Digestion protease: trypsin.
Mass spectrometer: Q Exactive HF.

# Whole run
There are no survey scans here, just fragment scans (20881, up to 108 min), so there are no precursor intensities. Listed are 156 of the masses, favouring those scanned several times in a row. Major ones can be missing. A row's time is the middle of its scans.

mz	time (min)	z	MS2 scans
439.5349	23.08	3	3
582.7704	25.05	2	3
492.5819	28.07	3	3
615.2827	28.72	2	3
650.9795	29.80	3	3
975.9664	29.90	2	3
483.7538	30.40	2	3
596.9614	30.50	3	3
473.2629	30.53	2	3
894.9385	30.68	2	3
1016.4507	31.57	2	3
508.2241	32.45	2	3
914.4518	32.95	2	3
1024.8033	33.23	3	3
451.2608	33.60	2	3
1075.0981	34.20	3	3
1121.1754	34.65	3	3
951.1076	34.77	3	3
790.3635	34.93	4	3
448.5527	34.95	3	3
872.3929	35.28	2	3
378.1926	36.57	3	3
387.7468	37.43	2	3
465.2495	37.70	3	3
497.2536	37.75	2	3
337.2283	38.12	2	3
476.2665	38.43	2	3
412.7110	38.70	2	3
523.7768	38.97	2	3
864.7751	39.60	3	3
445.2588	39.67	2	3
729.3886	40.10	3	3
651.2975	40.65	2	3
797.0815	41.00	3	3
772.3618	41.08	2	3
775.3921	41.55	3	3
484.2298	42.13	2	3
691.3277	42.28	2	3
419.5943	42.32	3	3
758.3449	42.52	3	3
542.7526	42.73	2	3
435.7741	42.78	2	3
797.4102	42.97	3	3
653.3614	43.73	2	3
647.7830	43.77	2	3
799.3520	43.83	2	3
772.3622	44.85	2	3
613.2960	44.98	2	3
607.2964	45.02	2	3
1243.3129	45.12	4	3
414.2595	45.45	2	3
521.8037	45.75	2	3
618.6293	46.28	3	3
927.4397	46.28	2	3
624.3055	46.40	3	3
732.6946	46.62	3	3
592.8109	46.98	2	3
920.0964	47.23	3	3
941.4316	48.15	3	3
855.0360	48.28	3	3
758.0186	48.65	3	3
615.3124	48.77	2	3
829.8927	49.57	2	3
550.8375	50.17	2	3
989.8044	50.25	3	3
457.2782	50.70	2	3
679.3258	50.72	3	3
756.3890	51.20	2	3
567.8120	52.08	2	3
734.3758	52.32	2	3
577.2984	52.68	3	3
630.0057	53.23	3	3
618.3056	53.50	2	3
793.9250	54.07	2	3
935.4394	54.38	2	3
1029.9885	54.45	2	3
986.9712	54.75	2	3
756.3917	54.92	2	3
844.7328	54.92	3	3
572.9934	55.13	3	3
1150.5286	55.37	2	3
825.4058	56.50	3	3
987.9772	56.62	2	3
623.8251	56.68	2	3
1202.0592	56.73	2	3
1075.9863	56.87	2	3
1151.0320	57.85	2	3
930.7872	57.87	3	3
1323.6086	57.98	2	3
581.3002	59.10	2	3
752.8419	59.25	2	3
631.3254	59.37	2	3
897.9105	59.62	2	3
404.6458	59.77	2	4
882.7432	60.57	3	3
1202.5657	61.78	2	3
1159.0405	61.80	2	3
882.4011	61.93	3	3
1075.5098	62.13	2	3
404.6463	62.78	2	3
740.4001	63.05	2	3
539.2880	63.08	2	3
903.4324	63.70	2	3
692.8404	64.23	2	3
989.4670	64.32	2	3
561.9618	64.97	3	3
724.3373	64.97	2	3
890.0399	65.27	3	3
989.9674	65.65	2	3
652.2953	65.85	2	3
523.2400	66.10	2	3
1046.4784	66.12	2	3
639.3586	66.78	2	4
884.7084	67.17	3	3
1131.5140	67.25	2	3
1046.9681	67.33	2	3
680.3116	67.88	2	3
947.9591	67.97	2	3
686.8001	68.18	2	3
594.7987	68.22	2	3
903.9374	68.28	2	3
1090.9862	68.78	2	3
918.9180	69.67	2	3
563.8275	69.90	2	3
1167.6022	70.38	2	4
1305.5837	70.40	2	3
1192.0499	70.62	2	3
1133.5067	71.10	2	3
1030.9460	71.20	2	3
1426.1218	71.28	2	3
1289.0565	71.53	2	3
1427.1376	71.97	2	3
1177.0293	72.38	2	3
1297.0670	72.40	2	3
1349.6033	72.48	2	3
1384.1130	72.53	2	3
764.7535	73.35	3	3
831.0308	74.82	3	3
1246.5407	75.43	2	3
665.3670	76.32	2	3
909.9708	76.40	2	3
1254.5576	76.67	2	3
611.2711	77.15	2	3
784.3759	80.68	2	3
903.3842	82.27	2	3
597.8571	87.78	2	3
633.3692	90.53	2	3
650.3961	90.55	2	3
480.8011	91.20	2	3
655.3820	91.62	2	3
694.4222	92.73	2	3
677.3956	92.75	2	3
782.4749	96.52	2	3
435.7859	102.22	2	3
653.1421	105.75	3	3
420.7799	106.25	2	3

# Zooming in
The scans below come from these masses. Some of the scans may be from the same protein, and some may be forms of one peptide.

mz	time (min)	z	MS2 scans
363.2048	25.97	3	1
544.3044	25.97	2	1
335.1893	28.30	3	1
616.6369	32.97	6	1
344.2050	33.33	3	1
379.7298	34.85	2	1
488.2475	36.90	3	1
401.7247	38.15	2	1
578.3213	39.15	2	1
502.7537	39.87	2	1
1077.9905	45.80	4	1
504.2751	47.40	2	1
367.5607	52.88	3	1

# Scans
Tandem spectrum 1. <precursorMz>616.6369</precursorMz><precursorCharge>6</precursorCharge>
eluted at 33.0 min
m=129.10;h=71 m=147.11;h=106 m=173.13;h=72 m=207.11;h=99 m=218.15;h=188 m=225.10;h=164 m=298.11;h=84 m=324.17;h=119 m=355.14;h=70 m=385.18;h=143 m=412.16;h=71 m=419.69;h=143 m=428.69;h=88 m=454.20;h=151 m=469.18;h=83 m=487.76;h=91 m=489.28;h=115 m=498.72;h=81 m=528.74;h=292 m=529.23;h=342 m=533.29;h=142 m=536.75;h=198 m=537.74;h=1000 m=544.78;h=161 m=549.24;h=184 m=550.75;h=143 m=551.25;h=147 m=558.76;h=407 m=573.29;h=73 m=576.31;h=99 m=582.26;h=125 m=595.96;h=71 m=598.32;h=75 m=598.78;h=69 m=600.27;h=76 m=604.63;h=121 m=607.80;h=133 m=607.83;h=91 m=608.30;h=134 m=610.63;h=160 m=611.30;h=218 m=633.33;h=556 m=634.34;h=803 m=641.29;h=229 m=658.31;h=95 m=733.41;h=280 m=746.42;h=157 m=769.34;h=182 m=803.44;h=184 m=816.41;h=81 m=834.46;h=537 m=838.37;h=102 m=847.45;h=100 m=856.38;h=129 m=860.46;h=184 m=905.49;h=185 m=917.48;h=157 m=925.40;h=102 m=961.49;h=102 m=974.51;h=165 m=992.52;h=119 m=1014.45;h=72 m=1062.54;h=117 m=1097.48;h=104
Match: no peptide assigned

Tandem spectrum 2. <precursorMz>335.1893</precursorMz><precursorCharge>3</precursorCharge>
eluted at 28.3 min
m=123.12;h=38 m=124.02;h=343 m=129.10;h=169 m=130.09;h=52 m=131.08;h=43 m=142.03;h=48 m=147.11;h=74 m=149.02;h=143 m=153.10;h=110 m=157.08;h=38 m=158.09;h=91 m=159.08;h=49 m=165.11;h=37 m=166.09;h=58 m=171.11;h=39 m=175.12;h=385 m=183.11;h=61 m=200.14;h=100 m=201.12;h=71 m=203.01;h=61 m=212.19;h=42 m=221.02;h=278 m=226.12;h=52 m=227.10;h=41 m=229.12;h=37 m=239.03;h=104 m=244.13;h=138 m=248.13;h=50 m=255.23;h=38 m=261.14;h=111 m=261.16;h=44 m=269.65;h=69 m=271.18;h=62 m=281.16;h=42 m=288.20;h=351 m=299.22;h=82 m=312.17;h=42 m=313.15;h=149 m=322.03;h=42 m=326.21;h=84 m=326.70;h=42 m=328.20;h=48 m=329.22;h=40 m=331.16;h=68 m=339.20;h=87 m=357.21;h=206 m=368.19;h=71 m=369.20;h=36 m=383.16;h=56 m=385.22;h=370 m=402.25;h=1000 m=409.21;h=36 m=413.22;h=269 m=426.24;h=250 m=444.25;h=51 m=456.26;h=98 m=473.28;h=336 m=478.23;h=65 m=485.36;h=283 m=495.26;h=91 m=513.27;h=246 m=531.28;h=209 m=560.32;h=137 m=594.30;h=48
Match: KDISSANLR
Confidence in the match: 99%
Assignments:
* 175.12 = y1
* 288.20 = y2
* 402.25 = y3
* 473.28 = y4
* 560.32 = y5
* 244.13 = b2
* 357.21 = b3
* 444.25 = b4
* 531.28 = b5
* 158.09 = y1-NH3
* 271.18 = y2-NH3
* 385.22 = y3-NH3
* 456.26 = y4-NH3
* 226.12 = b2-H2O
* 227.10 = b2-NH3
* 339.20 = b3-H2O
* 426.24 = b4-H2O
* 513.27 = b5-H2O
* 329.22 = a3
* 131.08 = internal SA-CO
* 159.08 = internal SA
* 183.11 = internal IS-H2O
* 201.12 = internal IS
* 229.12 = internal DI

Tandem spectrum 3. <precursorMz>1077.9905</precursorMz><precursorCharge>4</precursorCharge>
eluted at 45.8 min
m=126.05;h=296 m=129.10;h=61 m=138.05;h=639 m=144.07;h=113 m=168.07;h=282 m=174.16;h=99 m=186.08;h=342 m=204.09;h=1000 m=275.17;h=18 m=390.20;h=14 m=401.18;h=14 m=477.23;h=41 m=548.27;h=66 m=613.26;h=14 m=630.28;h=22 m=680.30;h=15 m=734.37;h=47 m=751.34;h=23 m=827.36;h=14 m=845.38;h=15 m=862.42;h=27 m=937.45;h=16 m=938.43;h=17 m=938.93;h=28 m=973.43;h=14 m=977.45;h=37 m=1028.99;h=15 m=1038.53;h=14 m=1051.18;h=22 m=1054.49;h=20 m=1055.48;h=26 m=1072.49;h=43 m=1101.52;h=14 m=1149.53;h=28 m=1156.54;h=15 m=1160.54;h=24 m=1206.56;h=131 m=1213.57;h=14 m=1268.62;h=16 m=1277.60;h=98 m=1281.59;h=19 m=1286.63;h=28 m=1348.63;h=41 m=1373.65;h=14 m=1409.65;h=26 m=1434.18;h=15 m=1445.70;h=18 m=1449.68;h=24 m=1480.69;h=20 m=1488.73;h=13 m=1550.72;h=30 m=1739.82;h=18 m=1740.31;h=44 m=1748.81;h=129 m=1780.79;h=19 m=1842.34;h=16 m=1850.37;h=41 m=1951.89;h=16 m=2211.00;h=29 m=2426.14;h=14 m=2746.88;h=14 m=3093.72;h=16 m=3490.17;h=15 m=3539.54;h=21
Match: none found

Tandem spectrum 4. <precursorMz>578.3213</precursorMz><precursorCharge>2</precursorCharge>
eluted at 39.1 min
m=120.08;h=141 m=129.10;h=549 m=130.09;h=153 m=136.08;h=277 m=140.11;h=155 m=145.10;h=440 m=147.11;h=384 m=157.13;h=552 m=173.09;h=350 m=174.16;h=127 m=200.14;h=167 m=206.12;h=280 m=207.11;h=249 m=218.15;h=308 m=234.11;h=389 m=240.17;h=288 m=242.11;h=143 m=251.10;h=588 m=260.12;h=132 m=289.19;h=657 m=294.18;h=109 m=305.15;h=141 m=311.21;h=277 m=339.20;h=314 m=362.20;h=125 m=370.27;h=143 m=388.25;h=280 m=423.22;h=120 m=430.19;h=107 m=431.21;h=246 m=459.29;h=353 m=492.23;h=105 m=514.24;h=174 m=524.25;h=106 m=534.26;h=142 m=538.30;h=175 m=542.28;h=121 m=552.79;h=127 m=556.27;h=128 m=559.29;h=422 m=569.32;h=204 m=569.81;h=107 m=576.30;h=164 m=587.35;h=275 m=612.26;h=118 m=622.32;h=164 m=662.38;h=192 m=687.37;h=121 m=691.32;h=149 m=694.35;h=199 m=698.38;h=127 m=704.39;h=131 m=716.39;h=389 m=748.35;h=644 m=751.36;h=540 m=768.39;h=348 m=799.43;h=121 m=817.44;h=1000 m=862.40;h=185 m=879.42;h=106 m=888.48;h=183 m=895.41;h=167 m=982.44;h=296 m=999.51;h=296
Match: QPLSLDNVAAK
Confidence in the match: 99%
Assignments:
* 147.11 = y1
* 218.15 = y2
* 289.19 = y3
* 388.25 = y4
* 817.44 = y8
* 339.20 = b3
* 768.39 = b7
* 129.10 = y1-H2O
* 130.09 = y1-NH3
* 200.14 = y2-H2O
* 799.43 = y8-H2O
* 751.36 = b7-NH3
* 311.21 = a3
* 569.32 = prec-H2O^2
* 569.81 = prec-NH3^2
* 430.19 = internal SLDN

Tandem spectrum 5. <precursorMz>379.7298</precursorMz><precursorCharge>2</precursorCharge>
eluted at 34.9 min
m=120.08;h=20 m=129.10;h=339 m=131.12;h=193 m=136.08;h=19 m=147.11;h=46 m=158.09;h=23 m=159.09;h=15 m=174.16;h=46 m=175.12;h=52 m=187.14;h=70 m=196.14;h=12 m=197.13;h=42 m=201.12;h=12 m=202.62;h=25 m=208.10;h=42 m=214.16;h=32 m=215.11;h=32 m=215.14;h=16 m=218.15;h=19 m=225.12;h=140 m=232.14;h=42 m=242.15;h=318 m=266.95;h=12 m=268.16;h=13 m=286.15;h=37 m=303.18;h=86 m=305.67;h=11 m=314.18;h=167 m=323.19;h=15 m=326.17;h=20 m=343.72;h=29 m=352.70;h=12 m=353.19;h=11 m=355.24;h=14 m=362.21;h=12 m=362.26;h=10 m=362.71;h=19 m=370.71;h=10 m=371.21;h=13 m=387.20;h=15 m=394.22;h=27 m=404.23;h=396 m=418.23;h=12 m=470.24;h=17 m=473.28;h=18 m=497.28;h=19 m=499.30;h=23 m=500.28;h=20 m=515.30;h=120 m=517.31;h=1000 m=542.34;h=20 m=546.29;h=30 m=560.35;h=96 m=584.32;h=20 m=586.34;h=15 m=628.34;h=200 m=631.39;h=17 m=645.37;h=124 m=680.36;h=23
Match: GALLTQR
Confidence in the match: 65%
Other contenders: anything else (confidence 35%)
Assignments:
* 175.12 = y1
* 303.18 = y2
* 404.23 = y3
* 517.31 = y4
* 242.15 = b3
* 355.24 = b4
* 158.09 = y1-NH3
* 286.15 = y2-NH3
* 387.20 = y3-NH3
* 499.30 = y4-H2O
* 500.28 = y4-NH3
* 214.16 = a3
* 371.21 = prec-NH3^2
* 187.14 = internal LT-CO
* 197.13 = internal LT-H2O
* 215.14 = internal LT

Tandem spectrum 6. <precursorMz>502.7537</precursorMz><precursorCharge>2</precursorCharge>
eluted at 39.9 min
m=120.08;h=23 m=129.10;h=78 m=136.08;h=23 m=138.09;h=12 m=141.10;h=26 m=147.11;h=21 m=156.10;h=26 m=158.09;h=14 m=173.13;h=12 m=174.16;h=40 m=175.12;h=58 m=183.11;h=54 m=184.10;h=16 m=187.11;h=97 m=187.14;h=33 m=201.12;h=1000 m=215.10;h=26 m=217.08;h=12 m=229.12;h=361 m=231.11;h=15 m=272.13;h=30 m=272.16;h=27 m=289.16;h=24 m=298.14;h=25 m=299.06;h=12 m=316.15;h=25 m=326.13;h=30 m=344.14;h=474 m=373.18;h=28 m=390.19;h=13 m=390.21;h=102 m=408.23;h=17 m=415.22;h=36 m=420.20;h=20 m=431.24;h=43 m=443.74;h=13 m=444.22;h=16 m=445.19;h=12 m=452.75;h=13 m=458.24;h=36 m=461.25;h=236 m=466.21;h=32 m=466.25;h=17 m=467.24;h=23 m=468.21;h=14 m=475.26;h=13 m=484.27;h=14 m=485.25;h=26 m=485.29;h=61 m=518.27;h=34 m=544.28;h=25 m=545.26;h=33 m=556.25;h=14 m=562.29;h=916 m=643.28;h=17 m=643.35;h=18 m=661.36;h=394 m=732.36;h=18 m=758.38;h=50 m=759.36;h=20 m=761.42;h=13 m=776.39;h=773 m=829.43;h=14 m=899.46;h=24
Match: DLDVTATNR
Confidence in the match: 99%
Assignments:
* 175.12 = y1
* 289.16 = y2
* 390.21 = y3
* 461.25 = y4
* 562.29 = y5
* 661.36 = y6
* 776.39 = y7
* 229.12 = b2
* 344.14 = b3
* 158.09 = y1-NH3
* 272.13 = y2-NH3
* 373.18 = y3-NH3
* 444.22 = y4-NH3
* 544.28 = y5-H2O
* 545.26 = y5-NH3
* 643.35 = y6-H2O
* 758.38 = y7-H2O
* 759.36 = y7-NH3
* 326.13 = b3-H2O
* 201.12 = a2
* 316.15 = a3
* 187.11 = internal DV-CO
* 215.10 = internal DV
* 272.16 = internal VTA

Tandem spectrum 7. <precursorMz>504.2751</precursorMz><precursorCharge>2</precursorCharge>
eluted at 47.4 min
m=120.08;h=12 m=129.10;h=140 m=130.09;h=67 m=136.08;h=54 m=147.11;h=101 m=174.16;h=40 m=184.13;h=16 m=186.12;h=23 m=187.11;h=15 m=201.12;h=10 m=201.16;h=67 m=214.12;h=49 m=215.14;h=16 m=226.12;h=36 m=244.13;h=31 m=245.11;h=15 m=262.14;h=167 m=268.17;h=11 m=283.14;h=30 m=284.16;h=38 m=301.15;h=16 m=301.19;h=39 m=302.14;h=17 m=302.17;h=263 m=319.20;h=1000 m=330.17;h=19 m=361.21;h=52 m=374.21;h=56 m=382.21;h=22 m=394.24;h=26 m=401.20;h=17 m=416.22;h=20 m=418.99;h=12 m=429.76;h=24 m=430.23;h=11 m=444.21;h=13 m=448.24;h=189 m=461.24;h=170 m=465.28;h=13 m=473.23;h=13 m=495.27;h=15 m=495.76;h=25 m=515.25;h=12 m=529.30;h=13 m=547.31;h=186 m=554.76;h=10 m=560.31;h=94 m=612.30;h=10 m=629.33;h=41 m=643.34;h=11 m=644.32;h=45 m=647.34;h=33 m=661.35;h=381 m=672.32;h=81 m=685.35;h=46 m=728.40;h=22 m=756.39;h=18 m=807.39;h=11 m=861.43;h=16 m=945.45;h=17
Match: IEVAFSVDK
Confidence in the match: 65%
Other contenders: anything else (confidence 35%)
Assignments:
* 147.11 = y1
* 262.14 = y2
* 361.21 = y3
* 448.24 = y4
* 560.31 = b5
* 647.34 = b6
* 861.43 = b8
* 129.10 = y1-H2O
* 130.09 = y1-NH3
* 244.13 = y2-H2O
* 245.11 = y2-NH3
* 430.23 = y4-H2O
* 374.21 = y7-H2O^2
* 629.33 = b6-H2O
* 728.40 = b7-H2O
* 215.14 = a2
* 495.27 = prec-H2O^2
* 495.76 = prec-NH3^2
* 302.14 = internal SVD
* 120.08 = imm. F

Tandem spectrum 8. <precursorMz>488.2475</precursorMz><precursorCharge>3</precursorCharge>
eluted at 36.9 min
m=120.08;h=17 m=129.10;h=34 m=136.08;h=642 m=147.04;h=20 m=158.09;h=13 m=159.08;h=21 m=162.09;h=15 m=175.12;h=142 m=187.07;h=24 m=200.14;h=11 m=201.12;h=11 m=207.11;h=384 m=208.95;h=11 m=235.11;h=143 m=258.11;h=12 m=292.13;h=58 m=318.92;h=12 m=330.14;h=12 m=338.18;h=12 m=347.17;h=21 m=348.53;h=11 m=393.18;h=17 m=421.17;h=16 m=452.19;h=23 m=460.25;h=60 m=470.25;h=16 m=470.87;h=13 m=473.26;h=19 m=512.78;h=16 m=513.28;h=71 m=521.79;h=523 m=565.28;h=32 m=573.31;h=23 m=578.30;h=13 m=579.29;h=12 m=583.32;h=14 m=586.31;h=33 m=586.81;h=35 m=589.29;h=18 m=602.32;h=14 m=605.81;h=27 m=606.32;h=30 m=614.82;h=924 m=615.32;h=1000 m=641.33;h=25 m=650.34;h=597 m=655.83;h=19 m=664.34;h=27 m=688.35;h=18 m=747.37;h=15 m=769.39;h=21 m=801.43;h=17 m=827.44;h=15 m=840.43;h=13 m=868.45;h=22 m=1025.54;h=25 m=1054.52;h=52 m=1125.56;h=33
Match: YAGEPTRVEIGDR
Confidence in the match: 99%
Assignments:
* 175.12 = y1
* 347.17 = y3
* 460.25 = y4
* 589.29 = y5
* 473.26 = y8^2
* 521.79 = y9^2
* 586.31 = y10^2
* 614.82 = y11^2
* 650.34 = y12^2
* 235.11 = b2
* 292.13 = b3
* 421.17 = b4
* 158.09 = y1-NH3
* 330.14 = y3-NH3
* 827.44 = y7-NH3
* 1025.54 = y9-NH3
* 512.78 = y9-H2O^2
* 513.28 = y9-NH3^2
* 605.81 = y11-H2O^2
* 641.33 = y12-H2O^2
* 578.30 = b11-H2O^2
* 207.11 = a2
* 393.18 = a4
* 159.08 = internal GE-CO
* 187.07 = internal GE
* 258.11 = internal AGE
* 583.32 = internal PTRVE
* 136.08 = imm. Y
* 586.81 = y10^2+i
* 606.32 = y11-H2O^2+i
* 615.32 = y11^2+i

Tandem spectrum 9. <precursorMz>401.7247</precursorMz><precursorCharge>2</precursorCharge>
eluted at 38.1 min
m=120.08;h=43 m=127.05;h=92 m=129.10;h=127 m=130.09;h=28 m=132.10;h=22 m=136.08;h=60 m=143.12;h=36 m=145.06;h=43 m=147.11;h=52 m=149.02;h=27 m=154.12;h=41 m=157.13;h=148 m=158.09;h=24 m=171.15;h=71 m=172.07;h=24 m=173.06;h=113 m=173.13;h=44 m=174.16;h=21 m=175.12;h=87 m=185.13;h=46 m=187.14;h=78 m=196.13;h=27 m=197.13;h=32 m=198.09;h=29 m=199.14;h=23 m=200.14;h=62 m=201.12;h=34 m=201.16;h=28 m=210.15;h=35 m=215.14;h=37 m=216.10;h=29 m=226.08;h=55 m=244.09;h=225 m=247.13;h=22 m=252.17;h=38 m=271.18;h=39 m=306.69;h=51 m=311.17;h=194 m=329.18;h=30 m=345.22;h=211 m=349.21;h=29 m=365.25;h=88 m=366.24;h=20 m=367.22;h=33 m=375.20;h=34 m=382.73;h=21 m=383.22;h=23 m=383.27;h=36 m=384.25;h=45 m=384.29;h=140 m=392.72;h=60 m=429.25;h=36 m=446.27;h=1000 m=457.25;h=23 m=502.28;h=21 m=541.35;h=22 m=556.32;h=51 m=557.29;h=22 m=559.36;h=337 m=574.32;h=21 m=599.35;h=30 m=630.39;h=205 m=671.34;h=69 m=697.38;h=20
Match: no peptide assigned

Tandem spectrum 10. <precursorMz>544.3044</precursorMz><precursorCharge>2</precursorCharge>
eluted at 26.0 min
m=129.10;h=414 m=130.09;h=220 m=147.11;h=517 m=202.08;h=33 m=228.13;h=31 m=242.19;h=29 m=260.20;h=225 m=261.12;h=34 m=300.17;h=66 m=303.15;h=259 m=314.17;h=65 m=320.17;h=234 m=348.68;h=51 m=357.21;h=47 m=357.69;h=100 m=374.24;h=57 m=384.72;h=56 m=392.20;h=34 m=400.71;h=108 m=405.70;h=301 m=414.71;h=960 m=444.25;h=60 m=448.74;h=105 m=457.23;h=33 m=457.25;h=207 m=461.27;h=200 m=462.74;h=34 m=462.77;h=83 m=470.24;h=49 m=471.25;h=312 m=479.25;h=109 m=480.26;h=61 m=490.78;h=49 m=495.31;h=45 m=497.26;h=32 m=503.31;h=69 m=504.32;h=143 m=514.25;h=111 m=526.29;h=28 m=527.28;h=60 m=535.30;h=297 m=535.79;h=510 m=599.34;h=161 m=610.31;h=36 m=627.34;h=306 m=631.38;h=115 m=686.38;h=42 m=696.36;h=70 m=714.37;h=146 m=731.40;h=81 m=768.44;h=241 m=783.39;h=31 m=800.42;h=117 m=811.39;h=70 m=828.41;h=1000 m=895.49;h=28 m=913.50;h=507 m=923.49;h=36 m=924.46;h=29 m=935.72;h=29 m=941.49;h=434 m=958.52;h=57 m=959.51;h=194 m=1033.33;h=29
Match: YRHGISNLK
Confidence in the match: 99%
Assignments:
* 147.11 = y1
* 260.20 = y2
* 374.24 = y3
* 461.27 = y4
* 631.38 = y6
* 768.44 = y7
* 384.72 = y7^2
* 462.77 = y8^2
* 320.17 = b2
* 457.23 = b3
* 514.25 = b4
* 627.34 = b5
* 314.17 = b5^2
* 714.37 = b6
* 357.69 = b6^2
* 828.41 = b7
* 414.71 = b7^2
* 941.49 = b8
* 471.25 = b8^2
* 129.10 = y1-H2O
* 130.09 = y1-NH3
* 242.19 = y2-H2O
* 357.21 = y3-NH3
* 444.25 = y4-NH3
* 303.15 = b2-NH3
* 610.31 = b5-NH3
* 696.36 = b6-H2O
* 348.68 = b6-H2O^2
* 811.39 = b7-NH3
* 405.70 = b7-H2O^2
* 923.49 = b8-H2O
* 924.46 = b8-NH3
* 462.74 = b8-NH3^2
* 599.34 = a5
* 686.38 = a6
* 800.42 = a7
* 913.50 = a8
* 535.30 = prec-H2O^2
* 535.79 = prec-NH3^2
* 202.08 = internal SN
* 228.13 = internal NL

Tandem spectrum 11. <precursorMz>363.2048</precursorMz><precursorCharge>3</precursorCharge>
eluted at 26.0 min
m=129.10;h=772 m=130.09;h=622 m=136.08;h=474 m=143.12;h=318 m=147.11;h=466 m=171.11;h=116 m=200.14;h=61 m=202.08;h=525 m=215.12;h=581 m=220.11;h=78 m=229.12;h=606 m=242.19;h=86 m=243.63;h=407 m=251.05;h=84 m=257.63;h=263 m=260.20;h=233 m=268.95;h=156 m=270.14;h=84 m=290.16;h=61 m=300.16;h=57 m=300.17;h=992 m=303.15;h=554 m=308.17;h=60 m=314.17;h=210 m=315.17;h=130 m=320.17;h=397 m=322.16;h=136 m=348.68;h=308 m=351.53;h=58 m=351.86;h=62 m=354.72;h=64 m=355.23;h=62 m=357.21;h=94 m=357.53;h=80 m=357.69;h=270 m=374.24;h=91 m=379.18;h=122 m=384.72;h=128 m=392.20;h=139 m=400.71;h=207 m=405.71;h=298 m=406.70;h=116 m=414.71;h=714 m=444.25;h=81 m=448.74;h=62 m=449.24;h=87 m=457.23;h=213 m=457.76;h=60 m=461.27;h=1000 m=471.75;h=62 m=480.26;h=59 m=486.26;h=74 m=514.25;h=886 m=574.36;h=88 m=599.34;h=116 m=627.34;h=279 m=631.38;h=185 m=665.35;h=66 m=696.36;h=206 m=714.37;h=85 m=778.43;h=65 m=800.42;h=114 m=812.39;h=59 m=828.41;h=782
Same neutral mass as scan 10, at another charge and at about the same time. Shared peaks include that scan's b7, b7^2, y1, y2, y3, y4, y6 and y7^2.
Match: YRHGISNLK
Confidence in the match: 99%
Assignments:
* 147.11 = y1
* 260.20 = y2
* 374.24 = y3
* 461.27 = y4
* 574.36 = y5
* 631.38 = y6
* 384.72 = y7^2
* 320.17 = b2
* 457.23 = b3
* 229.12 = b3^2
* 514.25 = b4
* 257.63 = b4^2
* 627.34 = b5
* 314.17 = b5^2
* 714.37 = b6
* 357.69 = b6^2
* 828.41 = b7
* 414.71 = b7^2
* 129.10 = y1-H2O
* 130.09 = y1-NH3
* 242.19 = y2-H2O
* 357.21 = y3-NH3
* 444.25 = y4-NH3
* 303.15 = b2-NH3
* 220.11 = b3-H2O^2
* 696.36 = b6-H2O
* 348.68 = b6-H2O^2
* 405.71 = b7-H2O^2
* 486.26 = a4
* 599.34 = a5
* 800.42 = a7
* 357.53 = prec-NH3^3
* 143.12 = internal GI-CO
* 171.11 = internal GI
* 202.08 = internal SN
* 308.17 = internal HGI
* 315.17 = internal ISN
* 136.08 = imm. Y

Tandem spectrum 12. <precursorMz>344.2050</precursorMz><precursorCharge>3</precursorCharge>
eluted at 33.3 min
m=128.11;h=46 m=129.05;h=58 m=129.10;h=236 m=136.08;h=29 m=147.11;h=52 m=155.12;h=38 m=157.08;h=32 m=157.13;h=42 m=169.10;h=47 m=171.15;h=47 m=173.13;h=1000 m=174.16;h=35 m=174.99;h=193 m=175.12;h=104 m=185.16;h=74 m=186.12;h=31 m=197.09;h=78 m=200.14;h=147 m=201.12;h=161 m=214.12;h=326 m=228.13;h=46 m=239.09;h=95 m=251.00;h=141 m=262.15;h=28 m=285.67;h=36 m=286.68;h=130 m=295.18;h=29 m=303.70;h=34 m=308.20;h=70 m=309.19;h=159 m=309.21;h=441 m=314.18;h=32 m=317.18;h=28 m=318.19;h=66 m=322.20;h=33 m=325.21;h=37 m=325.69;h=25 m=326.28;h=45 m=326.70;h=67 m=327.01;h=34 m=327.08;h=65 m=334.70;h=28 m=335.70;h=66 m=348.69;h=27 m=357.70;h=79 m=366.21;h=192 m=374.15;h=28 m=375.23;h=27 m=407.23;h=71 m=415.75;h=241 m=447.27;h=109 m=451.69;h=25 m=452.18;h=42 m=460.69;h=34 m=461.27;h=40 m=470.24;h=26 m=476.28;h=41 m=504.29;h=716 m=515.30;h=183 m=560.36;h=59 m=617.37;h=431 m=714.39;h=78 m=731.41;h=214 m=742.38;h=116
Match: KGVEGLSGKR
Confidence in the match: 80%
Other contenders: anything else (confidence 20%)
Assignments:
* 175.12 = y1
* 447.27 = y4
* 560.36 = y5
* 617.37 = y6
* 309.19 = y6^2
* 186.12 = b2
* 169.10 = b2-NH3

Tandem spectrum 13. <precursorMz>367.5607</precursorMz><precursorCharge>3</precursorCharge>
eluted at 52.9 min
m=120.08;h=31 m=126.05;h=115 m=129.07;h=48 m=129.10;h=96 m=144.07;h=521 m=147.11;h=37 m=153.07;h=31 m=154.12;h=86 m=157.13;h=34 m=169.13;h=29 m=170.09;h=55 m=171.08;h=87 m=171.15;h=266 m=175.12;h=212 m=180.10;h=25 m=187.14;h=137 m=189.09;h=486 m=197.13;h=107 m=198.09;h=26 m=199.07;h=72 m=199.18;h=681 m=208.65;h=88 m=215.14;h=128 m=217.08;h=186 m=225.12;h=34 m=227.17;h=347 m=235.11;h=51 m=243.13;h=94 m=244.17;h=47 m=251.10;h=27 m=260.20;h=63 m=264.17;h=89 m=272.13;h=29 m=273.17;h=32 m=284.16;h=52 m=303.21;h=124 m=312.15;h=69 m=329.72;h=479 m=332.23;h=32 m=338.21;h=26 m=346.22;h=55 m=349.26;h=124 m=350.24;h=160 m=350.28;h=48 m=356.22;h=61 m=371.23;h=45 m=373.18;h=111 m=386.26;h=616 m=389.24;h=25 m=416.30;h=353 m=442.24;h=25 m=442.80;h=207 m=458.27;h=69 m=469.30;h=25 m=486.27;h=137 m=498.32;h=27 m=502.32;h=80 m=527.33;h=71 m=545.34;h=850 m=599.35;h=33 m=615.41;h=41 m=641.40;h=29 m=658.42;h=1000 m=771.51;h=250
Match: LLELSEIKR
Confidence in the match: 99%
Assignments:
* 175.12 = y1
* 303.21 = y2
* 416.30 = y3
* 208.65 = y3^2
* 545.34 = y4
* 273.17 = y4^2
* 227.17 = b2
* 356.22 = b3
* 469.30 = b4
* 527.33 = y4-H2O
* 264.17 = y4-H2O^2
* 338.21 = b3-H2O
* 199.18 = a2
* 371.23 = internal EIK

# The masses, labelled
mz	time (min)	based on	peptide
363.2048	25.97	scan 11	YRHGISNLK
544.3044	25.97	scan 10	YRHGISNLK
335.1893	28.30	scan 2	KDISSANLR
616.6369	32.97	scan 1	unknown
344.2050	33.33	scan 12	KGVEGLSGKR (uncertain)
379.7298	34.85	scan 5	GALLTQR (uncertain)
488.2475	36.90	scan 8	YAGEPTRVEIGDR
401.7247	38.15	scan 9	unknown
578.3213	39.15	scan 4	QPLSLDNVAAK
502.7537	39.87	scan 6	DLDVTATNR
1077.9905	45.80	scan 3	unknown
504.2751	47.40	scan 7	IEVAFSVDK (uncertain)
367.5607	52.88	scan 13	LLELSEIKR